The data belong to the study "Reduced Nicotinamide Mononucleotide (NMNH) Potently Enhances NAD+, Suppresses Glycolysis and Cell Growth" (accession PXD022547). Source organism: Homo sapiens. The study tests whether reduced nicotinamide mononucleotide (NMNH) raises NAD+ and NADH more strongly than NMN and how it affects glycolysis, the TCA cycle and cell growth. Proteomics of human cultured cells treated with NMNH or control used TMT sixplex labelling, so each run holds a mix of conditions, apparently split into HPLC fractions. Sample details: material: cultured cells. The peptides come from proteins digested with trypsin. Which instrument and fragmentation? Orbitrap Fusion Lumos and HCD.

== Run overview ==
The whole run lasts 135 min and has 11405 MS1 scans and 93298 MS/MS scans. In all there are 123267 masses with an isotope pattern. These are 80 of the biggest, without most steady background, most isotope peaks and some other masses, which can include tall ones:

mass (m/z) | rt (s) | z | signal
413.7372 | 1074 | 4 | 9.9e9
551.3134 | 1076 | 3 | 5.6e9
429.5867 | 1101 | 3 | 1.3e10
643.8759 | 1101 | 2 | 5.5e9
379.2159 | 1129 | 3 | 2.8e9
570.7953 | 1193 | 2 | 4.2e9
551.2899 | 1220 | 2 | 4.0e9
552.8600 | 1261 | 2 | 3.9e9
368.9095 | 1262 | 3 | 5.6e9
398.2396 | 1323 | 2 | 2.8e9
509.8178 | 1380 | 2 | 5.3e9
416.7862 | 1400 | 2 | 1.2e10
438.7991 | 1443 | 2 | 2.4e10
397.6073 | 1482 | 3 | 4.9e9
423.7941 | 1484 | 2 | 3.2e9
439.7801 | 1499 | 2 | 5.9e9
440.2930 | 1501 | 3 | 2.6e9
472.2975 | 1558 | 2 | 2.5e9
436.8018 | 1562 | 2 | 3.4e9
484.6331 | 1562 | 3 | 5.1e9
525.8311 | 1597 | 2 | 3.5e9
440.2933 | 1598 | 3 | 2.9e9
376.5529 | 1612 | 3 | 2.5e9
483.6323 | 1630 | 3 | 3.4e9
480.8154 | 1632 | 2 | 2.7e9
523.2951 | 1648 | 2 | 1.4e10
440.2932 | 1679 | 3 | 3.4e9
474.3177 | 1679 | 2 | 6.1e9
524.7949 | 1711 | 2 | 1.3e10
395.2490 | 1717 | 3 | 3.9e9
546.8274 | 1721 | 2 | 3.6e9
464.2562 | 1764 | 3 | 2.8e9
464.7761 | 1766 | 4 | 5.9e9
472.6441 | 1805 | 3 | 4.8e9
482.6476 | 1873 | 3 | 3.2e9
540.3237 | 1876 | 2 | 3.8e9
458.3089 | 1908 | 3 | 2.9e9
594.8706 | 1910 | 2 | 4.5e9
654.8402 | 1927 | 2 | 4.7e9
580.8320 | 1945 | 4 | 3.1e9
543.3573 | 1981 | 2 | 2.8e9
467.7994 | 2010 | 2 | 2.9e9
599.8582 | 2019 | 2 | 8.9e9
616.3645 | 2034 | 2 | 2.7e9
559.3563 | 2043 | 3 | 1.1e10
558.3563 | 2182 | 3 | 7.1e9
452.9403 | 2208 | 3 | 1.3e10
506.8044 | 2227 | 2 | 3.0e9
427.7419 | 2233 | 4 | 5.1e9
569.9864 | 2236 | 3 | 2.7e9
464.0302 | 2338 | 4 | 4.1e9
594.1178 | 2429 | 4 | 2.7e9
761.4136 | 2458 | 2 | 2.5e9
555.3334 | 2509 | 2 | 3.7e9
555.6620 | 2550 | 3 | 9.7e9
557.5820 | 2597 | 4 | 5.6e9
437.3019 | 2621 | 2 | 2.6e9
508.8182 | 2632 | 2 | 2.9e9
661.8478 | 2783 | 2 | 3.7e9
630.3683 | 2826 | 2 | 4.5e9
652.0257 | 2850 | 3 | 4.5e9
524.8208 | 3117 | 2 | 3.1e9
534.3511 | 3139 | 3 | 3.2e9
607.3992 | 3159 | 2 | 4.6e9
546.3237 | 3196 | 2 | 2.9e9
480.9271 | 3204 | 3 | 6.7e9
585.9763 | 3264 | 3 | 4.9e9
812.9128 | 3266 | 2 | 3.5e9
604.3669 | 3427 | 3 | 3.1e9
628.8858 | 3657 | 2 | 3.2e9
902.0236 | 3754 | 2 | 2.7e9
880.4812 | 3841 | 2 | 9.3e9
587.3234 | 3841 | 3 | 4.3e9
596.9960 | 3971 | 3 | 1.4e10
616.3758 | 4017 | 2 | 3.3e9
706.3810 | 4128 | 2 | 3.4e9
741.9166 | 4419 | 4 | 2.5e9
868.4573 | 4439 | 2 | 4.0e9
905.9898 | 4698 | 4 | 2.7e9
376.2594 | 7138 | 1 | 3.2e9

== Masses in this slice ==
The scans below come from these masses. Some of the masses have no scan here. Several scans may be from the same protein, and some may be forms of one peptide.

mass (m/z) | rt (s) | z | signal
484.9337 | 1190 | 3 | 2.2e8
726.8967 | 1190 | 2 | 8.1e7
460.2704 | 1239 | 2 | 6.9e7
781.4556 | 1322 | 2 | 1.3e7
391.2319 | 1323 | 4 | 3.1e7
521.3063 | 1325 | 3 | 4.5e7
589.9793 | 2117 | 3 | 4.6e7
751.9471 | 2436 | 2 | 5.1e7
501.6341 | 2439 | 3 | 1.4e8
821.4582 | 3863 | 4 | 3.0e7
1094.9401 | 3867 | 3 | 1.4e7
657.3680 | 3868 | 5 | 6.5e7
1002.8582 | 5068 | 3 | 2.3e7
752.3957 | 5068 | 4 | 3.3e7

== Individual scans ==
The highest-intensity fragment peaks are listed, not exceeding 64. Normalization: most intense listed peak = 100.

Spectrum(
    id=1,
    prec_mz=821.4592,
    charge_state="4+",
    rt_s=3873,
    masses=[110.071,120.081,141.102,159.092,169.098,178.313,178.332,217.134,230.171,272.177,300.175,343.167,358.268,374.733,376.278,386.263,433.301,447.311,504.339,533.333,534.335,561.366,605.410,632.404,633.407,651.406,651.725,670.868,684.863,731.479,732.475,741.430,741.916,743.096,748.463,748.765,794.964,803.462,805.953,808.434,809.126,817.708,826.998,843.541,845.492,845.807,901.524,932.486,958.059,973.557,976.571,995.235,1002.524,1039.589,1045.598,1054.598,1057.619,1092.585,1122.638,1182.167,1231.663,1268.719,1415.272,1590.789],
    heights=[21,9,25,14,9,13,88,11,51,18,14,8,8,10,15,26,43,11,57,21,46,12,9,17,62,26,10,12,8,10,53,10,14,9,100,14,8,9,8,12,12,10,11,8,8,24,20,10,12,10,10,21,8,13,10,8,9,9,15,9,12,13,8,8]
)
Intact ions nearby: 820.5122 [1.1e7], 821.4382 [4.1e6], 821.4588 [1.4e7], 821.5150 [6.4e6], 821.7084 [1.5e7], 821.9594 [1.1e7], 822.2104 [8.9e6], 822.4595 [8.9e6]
Rank 1: IWDTTQK[+229.1629]EHLLK[+229.1629]YEYQPFAGK[+229.1629]
Reliability: secure, 99%
Other contenders: none close
Interpreted peaks: 110.07 imm. H; 120.08 imm. F; 159.09 imm. W; 230.17 tag ion; 272.18 a2; 300.18 b2; 358.27 y1-H2O; 374.73 y5++; 376.28 y1; 433.30 y2; 504.34 y3; 651.41 y4; 684.86 b9++; 748.46 y5; 748.77 b14+++; 845.81 b16+++; 901.52 y11++; 958.06 y12++; 976.57 b12++; 995.24 y19+++; 1039.59 y7; 1122.64 b14++; 1231.66 b8

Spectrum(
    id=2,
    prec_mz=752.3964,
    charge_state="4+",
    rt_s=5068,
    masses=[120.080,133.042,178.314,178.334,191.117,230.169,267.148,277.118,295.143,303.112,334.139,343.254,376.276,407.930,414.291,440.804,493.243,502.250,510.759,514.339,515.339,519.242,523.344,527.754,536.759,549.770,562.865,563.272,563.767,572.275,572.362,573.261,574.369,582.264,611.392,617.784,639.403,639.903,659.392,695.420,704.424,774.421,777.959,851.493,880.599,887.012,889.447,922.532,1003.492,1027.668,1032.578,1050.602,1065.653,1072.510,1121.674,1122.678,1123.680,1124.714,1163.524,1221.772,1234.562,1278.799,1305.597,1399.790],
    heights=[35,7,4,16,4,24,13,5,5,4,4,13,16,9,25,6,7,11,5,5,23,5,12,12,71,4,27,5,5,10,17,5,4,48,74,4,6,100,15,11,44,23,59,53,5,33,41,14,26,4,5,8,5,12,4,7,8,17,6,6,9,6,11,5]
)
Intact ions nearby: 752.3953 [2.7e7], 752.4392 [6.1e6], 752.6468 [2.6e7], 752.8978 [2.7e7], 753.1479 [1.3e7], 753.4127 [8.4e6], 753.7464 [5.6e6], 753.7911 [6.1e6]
Rank 1: [+229.1629]-LATGSDDNC[+57.0215]AAFFEGPPFK[+229.1629]FK[+229.1629]
Reliability: secure, 99%
Other contenders: none close
Interpreted peaks: 120.08 imm. F; 133.04 imm. C(cam); 230.17 tag ion; 267.15 FF-CO internal; 277.12 FE internal; 295.14 FF internal; 303.11 C[+57.0215]AA internal; 334.14 FEG internal; 343.25 b1; 376.28 y1; 407.93 y6+++; 414.29 b2; 440.80 y3++; 514.34 y4++; 515.34 b3; 523.34 y2; 562.87 y5++; 572.36 b4; 611.39 y6++; 639.90 y7++; 659.39 b5; 695.42 y8-H2O++; 704.42 y8++; 774.42 b6; 777.96 y9++; 851.49 y10++; 880.60 y3; 887.01 y11++; 889.45 b7; 922.53 y12++; 1003.49 b8; 1027.67 y4; 1124.71 y5; 1163.52 b9; 1221.77 y6; 1234.56 b10; 1278.80 y7; 1305.60 b11

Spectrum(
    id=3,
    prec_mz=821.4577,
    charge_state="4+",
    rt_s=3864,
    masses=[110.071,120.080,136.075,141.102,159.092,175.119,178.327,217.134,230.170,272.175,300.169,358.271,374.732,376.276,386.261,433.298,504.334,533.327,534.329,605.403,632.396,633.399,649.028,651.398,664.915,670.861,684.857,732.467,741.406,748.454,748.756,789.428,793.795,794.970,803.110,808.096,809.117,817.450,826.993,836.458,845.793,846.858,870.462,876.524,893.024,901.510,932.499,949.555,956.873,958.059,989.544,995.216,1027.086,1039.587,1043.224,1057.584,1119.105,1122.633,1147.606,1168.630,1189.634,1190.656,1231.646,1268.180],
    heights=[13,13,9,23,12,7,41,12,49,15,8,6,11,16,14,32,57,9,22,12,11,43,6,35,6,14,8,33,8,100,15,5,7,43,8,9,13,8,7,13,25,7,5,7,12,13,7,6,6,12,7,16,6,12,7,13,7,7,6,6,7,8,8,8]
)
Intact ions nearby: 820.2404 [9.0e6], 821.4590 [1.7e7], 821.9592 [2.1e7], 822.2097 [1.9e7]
The same precursor as scan 1 and at about the same time. The peaks in common include that scan's y3, y4, y5, y5++, y7, y11++, y12++ and y19+++.
Rank 1: IWDTTQK[+229.1629]EHLLK[+229.1629]YEYQPFAGK[+229.1629]
Reliability: secure, 99%
Other contenders: none close
Interpreted peaks: 110.07 imm. H; 120.08 imm. F; 136.08 imm. Y; 159.09 imm. W; 230.17 tag ion; 272.18 a2; 300.17 b2; 374.73 y5++; 376.28 y1; 433.30 y2; 504.33 y3; 651.40 y4; 684.86 b9++; 741.41 b10++; 748.45 y5; 748.76 b14+++; 789.43 b11-NH3++; 803.11 b15+++; 836.46 y10-NH3++; 845.79 b16+++; 876.52 y6; 901.51 y11++; 949.56 y12-NH3++; 956.87 y18+++; 958.06 y12++; 995.22 y19+++; 1039.59 y7; 1122.63 b14++; 1168.63 y8; 1231.65 b8; 1268.18 b16++

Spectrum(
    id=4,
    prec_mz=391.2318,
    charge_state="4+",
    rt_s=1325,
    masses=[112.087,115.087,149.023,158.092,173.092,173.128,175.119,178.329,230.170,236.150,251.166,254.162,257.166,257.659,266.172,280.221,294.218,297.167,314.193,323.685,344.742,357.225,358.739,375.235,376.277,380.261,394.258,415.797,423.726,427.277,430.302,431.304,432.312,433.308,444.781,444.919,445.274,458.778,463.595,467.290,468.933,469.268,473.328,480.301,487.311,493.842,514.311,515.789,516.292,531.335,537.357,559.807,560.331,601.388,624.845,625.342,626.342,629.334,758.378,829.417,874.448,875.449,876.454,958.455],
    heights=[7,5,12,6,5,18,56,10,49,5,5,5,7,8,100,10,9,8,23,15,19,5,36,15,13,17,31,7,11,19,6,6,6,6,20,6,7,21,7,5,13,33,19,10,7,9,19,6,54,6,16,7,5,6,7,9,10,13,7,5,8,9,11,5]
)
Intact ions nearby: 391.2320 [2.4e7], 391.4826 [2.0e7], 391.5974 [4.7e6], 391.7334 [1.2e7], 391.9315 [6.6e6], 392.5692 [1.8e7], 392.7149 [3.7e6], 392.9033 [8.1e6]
Rank 1: [+229.1629]-K[+229.1629]EAEDSLRR
Reliability: secure, 99%
Other contenders: none close
Interpreted peaks: 112.09 imm. R-NH3; 158.09 y1-NH3; 175.12 y1; 230.17 tag ion; 257.17 y4-H2O++; 257.66 y4-NH3++; 266.17 y4++; 294.22 b1++; 314.19 y2-NH3; 323.69 y5++; 357.23 SLR internal; 358.74 b2++; 394.26 b3++; 423.73 y7++; 427.28 y3-NH3; 458.78 b4++; 514.31 y4-NH3; 516.29 b5++; 531.34 y4; 559.81 b6++; 629.33 y5-NH3; 758.38 y6-NH3; 829.42 y7-NH3; 958.46 y8-NH3

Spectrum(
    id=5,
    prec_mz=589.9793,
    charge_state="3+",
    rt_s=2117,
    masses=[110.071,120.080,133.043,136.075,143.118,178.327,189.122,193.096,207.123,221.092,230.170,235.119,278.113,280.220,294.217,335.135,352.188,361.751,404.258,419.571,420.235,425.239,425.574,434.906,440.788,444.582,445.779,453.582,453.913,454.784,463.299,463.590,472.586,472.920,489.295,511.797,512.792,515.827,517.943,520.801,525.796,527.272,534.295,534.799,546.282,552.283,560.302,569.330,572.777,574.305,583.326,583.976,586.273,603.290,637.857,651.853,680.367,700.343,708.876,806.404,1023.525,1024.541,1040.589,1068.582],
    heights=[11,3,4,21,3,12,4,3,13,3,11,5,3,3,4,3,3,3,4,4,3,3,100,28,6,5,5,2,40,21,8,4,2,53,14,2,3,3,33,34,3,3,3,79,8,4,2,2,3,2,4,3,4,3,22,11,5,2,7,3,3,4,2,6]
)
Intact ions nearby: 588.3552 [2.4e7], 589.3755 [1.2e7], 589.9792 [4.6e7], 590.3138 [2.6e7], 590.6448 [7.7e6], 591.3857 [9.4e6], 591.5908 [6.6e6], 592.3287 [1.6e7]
Rank 1: [+229.1629]-K[+229.1629]YGTC[+57.0215]PHGGYGL
Reliability: secure, 99%
Other contenders: none close
Interpreted peaks: 110.07 imm. H; 133.04 imm. C(cam); 136.08 imm. Y; 189.12 y2; 230.17 tag ion; 278.11 GGY internal; 294.22 b1++; 335.14 GGYG internal; 352.19 y3; 404.26 b3++; 445.78 b4-H2O++; 454.78 b4++; 525.80 b5-H2O++; 534.80 b5++; 583.33 b6++; 583.98 precursor-H2O+++; 603.29 y6; 651.85 b7++; 680.37 b8++; 700.34 y7; 708.88 b9++; 1040.59 a5; 1068.58 b5

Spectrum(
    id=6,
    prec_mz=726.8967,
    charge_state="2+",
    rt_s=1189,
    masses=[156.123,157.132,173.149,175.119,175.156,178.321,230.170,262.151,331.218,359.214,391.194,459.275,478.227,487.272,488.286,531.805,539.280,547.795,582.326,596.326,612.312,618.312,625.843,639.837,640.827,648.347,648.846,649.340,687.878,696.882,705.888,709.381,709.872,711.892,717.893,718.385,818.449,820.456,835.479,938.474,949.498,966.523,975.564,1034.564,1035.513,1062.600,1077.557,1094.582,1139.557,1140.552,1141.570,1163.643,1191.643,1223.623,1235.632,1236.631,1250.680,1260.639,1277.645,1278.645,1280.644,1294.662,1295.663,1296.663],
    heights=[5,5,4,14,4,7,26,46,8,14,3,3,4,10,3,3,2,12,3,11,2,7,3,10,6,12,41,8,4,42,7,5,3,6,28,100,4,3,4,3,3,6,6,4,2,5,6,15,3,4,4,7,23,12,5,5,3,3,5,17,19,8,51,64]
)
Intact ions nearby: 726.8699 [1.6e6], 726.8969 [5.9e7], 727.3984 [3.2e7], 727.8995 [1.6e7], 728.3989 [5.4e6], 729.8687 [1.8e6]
Rank 1: [+229.1629]-EQMK[+229.1629]SESR
Reliability: secure, 99%
Other contenders: none close
Interpreted peaks: 175.12 y1; 230.17 tag ion; 262.15 y2; 331.22 a1; 359.21 b1; 391.19 y3; 459.28 a2; 478.23 y4; 487.27 b2; 488.29 b4++; 531.81 b5++; 539.28 y7-NH3++; 547.80 y7++; 596.33 b6++; 618.31 b3; 639.84 b7++; 717.89 precursor-H2O++; 718.39 precursor-NH3++; 818.45 y5-NH3; 835.48 y5; 949.50 y6-NH3; 966.52 y6; 975.56 b4; 1062.60 b5; 1077.56 y7-NH3; 1094.58 y7; 1163.64 a6; 1191.64 b6

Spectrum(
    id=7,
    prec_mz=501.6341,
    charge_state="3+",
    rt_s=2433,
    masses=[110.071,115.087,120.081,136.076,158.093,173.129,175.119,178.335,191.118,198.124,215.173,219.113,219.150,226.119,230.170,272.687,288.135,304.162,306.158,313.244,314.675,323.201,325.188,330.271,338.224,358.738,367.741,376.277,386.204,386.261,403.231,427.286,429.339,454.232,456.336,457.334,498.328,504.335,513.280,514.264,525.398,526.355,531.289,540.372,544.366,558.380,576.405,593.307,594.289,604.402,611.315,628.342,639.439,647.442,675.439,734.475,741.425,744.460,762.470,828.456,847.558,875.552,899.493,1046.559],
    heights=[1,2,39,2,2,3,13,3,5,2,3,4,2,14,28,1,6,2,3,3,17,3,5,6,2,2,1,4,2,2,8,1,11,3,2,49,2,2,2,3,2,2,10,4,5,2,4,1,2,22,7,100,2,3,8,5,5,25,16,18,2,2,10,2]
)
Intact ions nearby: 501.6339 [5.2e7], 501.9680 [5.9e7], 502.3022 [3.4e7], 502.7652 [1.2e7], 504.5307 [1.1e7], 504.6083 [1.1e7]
Rank 1: K[+229.1629]VFASLPQVER
Reliability: secure, 98%
Other contenders: none close
Interpreted peaks: 120.08 imm. F; 158.09 y1-NH3; 175.12 y1; 191.12 FA-CO internal; 198.12 PQ-CO internal; 219.11 FA internal; 226.12 PQ internal; 230.17 tag ion; 304.16 y2; 306.16 y5-NH3++; 314.68 y5++; 325.19 PQV internal; 330.27 a1; 338.22 b4++; 386.20 y3-NH3; 403.23 y3; 429.34 a2; 454.23 PQVE internal; 457.33 b2; 513.28 y4-H2O; 514.26 y4-NH3; 531.29 y4; 576.41 a3; 604.40 b3; 611.32 y5-NH3; 628.34 y5; 647.44 a4; 675.44 b4; 734.48 a5; 741.43 y6; 744.46 b5-H2O; 762.47 b5; 828.46 y7; 847.56 a6; 875.55 b6; 899.49 y8; 1046.56 y9

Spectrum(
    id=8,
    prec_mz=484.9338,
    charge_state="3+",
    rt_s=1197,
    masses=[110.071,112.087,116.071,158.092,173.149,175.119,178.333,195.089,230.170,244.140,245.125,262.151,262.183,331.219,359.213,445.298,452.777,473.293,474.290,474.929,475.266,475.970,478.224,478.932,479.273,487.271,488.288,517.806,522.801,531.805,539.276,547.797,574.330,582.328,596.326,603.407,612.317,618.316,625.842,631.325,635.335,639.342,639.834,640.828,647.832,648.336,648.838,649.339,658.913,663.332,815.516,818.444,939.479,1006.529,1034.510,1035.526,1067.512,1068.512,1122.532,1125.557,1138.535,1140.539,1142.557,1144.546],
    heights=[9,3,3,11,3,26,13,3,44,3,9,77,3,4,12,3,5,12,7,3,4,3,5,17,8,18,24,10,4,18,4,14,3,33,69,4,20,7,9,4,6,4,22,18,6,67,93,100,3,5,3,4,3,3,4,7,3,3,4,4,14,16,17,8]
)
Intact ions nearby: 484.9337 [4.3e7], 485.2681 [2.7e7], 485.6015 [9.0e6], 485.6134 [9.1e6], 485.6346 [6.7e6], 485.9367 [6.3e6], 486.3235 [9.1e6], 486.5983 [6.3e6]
The same neutral mass as scan 6, in a different charge state and at about the same time. Shared peaks include that scan's b3, b4++, b5++, b6++, y1, y2, y4 and y7++.
Rank 1: [+229.1629]-EQMK[+229.1629]SESR
Reliability: secure, 99%
Other contenders: none close
Interpreted peaks: 112.09 imm. R-NH3; 158.09 y1-NH3; 175.12 y1; 230.17 tag ion; 244.14 y2-H2O; 245.13 y2-NH3; 262.15 y2; 331.22 a1; 359.21 b1; 478.22 y4; 478.93 precursor-H2O+++; 487.27 b2; 488.29 b4++; 522.80 b5-H2O++; 531.81 b5++; 539.28 y7-NH3++; 547.80 y7++; 596.33 b6++; 618.32 b3; 631.33 b7-NH3++

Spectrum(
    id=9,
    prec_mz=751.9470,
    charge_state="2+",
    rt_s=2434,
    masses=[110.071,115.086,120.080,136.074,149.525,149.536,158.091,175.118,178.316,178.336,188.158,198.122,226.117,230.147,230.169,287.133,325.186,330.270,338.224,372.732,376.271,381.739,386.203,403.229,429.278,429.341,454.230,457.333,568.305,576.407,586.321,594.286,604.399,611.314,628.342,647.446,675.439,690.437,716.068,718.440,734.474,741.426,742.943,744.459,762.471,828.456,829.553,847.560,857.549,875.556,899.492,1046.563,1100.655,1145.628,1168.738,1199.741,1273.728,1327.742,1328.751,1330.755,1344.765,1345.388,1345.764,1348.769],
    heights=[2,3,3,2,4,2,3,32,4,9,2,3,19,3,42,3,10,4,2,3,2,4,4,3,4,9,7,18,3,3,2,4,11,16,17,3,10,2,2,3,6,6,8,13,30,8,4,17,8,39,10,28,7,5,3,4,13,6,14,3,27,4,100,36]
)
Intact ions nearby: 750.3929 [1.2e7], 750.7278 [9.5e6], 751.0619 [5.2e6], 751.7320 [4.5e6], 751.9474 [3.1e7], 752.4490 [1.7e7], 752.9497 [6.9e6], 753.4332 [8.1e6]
Same neutral mass as scan 7, at another charge and at about the same time. Shared peaks include that scan's b6, y1, y3, y5, y6, y7, y8 and y9.
Rank 1: K[+229.1629]VFASLPQVER
Reliability: favoured, 70%
Other contenders: [+229.1629]-KVFASLPQVER - outside chance, 25%
The doubt is over which residue is modified.
Interpreted peaks (first sequence): 120.08 imm. F; 158.09 y1-NH3; 175.12 y1; 198.12 PQ-CO internal; 226.12 PQ internal; 230.17 tag ion; 287.13 y2-NH3; 325.19 PQV internal; 330.27 a1; 372.73 b5-H2O++; 381.74 b5++; 386.20 y3-NH3; 403.23 y3; 429.28 b6-H2O++; 429.34 a2; 454.23 PQVE internal; 457.33 b2; 576.41 a3; 604.40 b3; 611.31 y5-NH3; 628.34 y5; 647.45 a4; 675.44 b4; 734.47 a5; 741.43 y6; 742.94 precursor-H2O++; 744.46 b5-H2O; 762.47 b5; 828.46 y7; 847.56 a6; 857.55 b6-H2O; 875.56 b6; 899.49 y8; 1046.56 y9; 1100.66 b8; 1145.63 y10; 1199.74 b9

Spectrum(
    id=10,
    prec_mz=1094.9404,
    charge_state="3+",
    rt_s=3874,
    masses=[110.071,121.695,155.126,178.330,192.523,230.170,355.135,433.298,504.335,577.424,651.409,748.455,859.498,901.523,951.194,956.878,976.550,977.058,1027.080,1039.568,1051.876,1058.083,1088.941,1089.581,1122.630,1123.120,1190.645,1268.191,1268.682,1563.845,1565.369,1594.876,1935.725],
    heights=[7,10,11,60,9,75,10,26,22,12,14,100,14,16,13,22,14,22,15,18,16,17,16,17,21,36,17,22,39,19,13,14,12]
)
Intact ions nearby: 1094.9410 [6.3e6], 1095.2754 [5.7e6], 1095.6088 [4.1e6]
Same neutral mass as scan 3, at another charge and at about the same time. The peaks in common include scan 3's b16++, y2, y3, y4, y5, y7, y11++ and y18+++.
Rank 1: IWDTTQK[+229.1629]EHLLK[+229.1629]YEYQPFAGK[+229.1629]
Reliability: probable, 90%
Other contenders: none close
Interpreted peaks: 110.07 imm. H; 230.17 tag ion; 433.30 y2; 504.34 y3; 651.41 y4; 748.46 y5; 859.50 y6-NH3; 901.52 y11++; 956.88 y18+++; 1039.57 y7; 1058.08 b13++; 1088.94 precursor-H2O+++; 1122.63 b14++; 1268.19 b16++; 1268.68 b16++ isotope; 1594.88 b11

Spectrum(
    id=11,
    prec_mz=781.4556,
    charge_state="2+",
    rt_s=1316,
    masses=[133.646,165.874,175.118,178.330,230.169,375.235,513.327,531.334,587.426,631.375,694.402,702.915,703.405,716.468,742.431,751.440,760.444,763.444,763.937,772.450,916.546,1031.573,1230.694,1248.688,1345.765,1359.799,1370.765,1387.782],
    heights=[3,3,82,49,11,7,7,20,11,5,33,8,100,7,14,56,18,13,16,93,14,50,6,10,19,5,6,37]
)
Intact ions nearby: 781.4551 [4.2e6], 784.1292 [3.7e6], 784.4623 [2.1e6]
Rank 1: [+229.1629]-K[+229.1629]EAEDSLRR
Reliability: probable, 95%
Other contenders: none close
Interpreted peaks: 175.12 y1; 230.17 tag ion; 513.33 y4-H2O; 531.33 y4; 587.43 b1; 694.40 b8++; 716.47 b2; 772.45 precursor-H2O++; 916.55 b4; 1031.57 b5; 1359.80 a8; 1370.77 b8-NH3; 1387.78 b8

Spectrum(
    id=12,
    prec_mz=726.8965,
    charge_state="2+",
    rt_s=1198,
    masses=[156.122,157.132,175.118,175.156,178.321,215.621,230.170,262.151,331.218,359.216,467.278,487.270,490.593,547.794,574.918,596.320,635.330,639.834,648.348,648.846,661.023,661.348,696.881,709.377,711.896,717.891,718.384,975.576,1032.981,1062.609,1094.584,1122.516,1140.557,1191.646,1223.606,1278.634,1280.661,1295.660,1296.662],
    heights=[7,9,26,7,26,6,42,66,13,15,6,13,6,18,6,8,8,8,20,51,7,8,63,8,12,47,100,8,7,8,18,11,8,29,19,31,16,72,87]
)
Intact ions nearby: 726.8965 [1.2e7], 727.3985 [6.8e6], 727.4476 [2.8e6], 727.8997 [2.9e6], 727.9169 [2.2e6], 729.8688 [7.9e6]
Same precursor as scan 6 and at about the same time. Recurring here: scan 6's b5, b6, b6++, b7++, y1, y2, y7 and y7++.
Rank 1: [+229.1629]-EQMK[+229.1629]SESR
Reliability: secure, 99%
Other contenders: none close
Interpreted peaks: 175.12 y1; 230.17 tag ion; 262.15 y2; 331.22 a1; 359.22 b1; 487.27 b2; 547.79 y7++; 596.32 b6++; 639.83 b7++; 717.89 precursor-H2O++; 718.38 precursor-NH3++; 975.58 b4; 1062.61 b5; 1094.58 y7; 1191.65 b6

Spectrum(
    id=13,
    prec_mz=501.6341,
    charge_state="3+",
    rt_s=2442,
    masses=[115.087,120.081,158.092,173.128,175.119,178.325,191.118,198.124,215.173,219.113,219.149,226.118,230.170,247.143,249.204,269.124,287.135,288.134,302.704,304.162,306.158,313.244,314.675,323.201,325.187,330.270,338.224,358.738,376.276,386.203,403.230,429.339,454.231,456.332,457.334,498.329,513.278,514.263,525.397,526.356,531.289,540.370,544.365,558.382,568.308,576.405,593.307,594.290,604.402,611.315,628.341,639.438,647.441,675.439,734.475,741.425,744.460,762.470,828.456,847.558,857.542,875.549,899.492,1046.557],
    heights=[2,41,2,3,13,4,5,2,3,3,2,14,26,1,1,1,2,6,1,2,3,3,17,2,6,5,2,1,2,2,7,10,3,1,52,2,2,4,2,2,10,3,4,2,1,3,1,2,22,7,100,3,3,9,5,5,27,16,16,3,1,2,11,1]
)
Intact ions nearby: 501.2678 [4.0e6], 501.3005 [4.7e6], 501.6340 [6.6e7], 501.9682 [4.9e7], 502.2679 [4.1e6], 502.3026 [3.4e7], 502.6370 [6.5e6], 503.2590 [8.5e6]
The same precursor as scan 7 and at about the same time. The peaks in common include that scan's y3, y4, y5, y5++, y6, y7, y8 and y9.
Rank 1: K[+229.1629]VFASLPQVER
Reliability: probable, 95%
Other contenders: none close
Interpreted peaks: 120.08 imm. F; 158.09 y1-NH3; 175.12 y1; 191.12 FA-CO internal; 198.12 PQ-CO internal; 219.11 FA internal; 219.15 VF-CO internal; 226.12 PQ internal; 230.17 tag ion; 247.14 VF internal; 287.14 y2-NH3; 302.70 b3++; 304.16 y2; 306.16 y5-NH3++; 314.68 y5++; 325.19 PQV internal; 330.27 a1; 338.22 b4++; 386.20 y3-NH3; 403.23 y3; 429.34 a2; 454.23 PQVE internal; 457.33 b2; 513.28 y4-H2O; 514.26 y4-NH3; 531.29 y4; 576.41 a3; 604.40 b3; 611.32 y5-NH3; 628.34 y5; 647.44 a4; 675.44 b4; 734.48 a5; 741.43 y6; 744.46 b5-H2O; 762.47 b5; 828.46 y7; 847.56 a6; 857.54 b6-H2O; 875.55 b6; 899.49 y8; 1046.56 y9

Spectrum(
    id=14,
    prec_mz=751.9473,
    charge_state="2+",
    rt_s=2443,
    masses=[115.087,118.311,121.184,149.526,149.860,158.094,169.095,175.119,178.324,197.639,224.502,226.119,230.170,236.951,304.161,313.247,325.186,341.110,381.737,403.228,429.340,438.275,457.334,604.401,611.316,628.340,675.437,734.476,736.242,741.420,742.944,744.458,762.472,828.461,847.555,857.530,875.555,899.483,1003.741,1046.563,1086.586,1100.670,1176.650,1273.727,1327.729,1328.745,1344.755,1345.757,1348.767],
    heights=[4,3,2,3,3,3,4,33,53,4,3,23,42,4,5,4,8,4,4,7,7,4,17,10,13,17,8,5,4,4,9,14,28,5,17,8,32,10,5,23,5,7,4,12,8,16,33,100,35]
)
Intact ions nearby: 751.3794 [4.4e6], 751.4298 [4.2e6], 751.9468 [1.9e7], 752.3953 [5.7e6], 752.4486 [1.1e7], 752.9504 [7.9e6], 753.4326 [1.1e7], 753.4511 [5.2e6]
Same neutral mass as scan 7, at another charge and at about the same time. The peaks in common include that scan's y1, y2, y3, y5, y6, y7, y8 and y9.
Rank 1: K[+229.1629]VFASLPQVER
Reliability: favoured, 65%
Other contenders: [+229.1629]-KVFASLPQVER - outside chance, 30%
The doubt is over which residue is modified.
Interpreted peaks (first sequence): 158.09 y1-NH3; 175.12 y1; 230.17 tag ion; 304.16 y2; 325.19 PQV internal; 381.74 b5++; 403.23 y3; 429.34 a2; 438.28 b6++; 457.33 b2; 604.40 b3; 611.32 y5-NH3; 628.34 y5; 675.44 b4; 734.48 a5; 741.42 y6; 742.94 precursor-H2O++; 744.46 b5-H2O; 762.47 b5; 828.46 y7; 847.56 a6; 857.53 b6-H2O; 875.56 b6; 899.48 y8; 1046.56 y9; 1100.67 b8

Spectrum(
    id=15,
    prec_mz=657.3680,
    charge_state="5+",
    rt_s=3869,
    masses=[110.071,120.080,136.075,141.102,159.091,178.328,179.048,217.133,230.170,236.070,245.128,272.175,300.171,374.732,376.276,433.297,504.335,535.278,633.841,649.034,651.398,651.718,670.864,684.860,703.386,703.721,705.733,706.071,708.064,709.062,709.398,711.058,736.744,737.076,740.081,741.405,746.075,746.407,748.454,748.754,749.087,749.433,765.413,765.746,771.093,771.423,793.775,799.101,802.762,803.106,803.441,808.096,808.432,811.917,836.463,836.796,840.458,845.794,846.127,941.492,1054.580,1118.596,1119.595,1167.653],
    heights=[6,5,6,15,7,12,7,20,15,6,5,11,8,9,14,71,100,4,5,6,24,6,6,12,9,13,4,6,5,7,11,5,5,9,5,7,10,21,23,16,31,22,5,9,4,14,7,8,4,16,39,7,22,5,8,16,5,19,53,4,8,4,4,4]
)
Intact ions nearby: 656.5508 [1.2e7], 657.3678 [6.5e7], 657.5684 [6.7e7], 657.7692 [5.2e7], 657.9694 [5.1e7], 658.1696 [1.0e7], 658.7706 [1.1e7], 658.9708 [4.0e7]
Same neutral mass as scan 3, at another charge and at about the same time. The peaks in common include that scan's b15+++, b16+++, y1, y2, y3, y4, y5 and y5++.
Rank 1: IWDTTQK[+229.1629]EHLLK[+229.1629]YEYQPFAGK[+229.1629]
Reliability: secure, 99%
Other contenders: none close
Interpreted peaks: 110.07 imm. H; 120.08 imm. F; 136.08 imm. Y; 159.09 imm. W; 217.13 PF-CO internal; 230.17 tag ion; 245.13 PF internal; 272.18 a2; 300.17 b2; 374.73 y5++; 376.28 y1; 433.30 y2; 504.34 y3; 651.40 y4; 684.86 b9++; 705.73 b13+++; 706.07 b13+++ isotope; 741.41 b10++; 748.45 y5; 748.75 b14+++; 749.09 b14+++ isotope; 803.11 b15+++; 803.44 b15+++ isotope; 836.46 y10-NH3++; 845.79 b16+++; 846.13 b16+++ isotope

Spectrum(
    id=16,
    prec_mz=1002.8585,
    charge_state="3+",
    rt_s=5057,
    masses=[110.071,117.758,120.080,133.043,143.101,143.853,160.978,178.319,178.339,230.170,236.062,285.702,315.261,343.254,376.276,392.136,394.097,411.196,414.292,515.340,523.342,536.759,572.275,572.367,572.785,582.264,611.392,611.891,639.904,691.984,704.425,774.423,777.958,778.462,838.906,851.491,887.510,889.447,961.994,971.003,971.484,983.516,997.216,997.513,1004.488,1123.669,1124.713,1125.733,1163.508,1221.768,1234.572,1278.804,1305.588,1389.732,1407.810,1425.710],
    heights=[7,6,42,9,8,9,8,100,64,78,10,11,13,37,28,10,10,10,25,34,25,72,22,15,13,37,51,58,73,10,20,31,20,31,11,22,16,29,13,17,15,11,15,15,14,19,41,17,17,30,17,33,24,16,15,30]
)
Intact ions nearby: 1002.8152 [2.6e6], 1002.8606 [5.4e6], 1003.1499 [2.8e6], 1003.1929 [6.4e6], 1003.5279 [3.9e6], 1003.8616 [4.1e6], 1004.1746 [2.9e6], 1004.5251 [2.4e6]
Same neutral mass as scan 2, in a different charge state and at about the same time. Recurring here: that scan's y5, y6, y6++, y7, y7++, y8++, y9++ and y10++.
Rank 1: [+229.1629]-LATGSDDNC[+57.0215]AAFFEGPPFK[+229.1629]FK[+229.1629]
Reliability: secure, 99%
Other contenders: none close
Interpreted peaks: 120.08 imm. F; 133.04 imm. C(cam); 230.17 tag ion; 315.26 a1; 343.25 b1; 376.28 y1; 414.29 b2; 515.34 b3; 523.34 y2; 572.37 b4; 611.39 y6++; 611.89 y6++ isotope; 639.90 y7++; 704.43 y8++; 774.42 b6; 777.96 y9++; 778.46 y9++ isotope; 851.49 y10++; 889.45 b7; 1124.71 y5; 1163.51 b9; 1221.77 y6; 1234.57 b10; 1278.80 y7; 1305.59 b11

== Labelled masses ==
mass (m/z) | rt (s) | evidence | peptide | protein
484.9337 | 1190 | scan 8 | [+229.1629]-EQMK[+229.1629]SESR | NARS1
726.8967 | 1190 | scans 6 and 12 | [+229.1629]-EQMK[+229.1629]SESR | NARS1
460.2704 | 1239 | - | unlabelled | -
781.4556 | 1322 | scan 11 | [+229.1629]-K[+229.1629]EAEDSLRR | NARS1
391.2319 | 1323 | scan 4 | [+229.1629]-K[+229.1629]EAEDSLRR | NARS1
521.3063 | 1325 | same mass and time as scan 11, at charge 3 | [+229.1629]-K[+229.1629]EAEDSLRR | NARS1
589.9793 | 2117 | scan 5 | [+229.1629]-K[+229.1629]YGTC[+57.0215]PHGGYGL | NARS1
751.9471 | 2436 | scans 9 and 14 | K[+229.1629]VFASLPQVER (site uncertain) | WDR1
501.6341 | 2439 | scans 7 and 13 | K[+229.1629]VFASLPQVER | WDR1
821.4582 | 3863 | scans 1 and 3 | IWDTTQK[+229.1629]EHLLK[+229.1629]YEYQPFAGK[+229.1629] | WDR1
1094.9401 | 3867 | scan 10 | IWDTTQK[+229.1629]EHLLK[+229.1629]YEYQPFAGK[+229.1629] | WDR1
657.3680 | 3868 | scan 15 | IWDTTQK[+229.1629]EHLLK[+229.1629]YEYQPFAGK[+229.1629] | WDR1
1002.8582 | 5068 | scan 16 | [+229.1629]-LATGSDDNC[+57.0215]AAFFEGPPFK[+229.1629]FK[+229.1629] | WDR1
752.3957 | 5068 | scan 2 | [+229.1629]-LATGSDDNC[+57.0215]AAFFEGPPFK[+229.1629]FK[+229.1629] | WDR1

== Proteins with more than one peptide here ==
- Scans 1, 2, 3, 7, 9, 10, 13, 14, 15 and 16: 3 peptides of WD repeat-containing protein 1 (WDR1, O75083). These scans cover residues 7-17, 84-104 and 162-182 of its 606 residues.
- Scans 4, 5, 6, 8, 11 and 12: 3 peptides of Asparagine--tRNA ligase, cytoplasmic (NARS1, O43776). These scans cover residues 73-80, 83-91 and 507-518 of its 548 residues.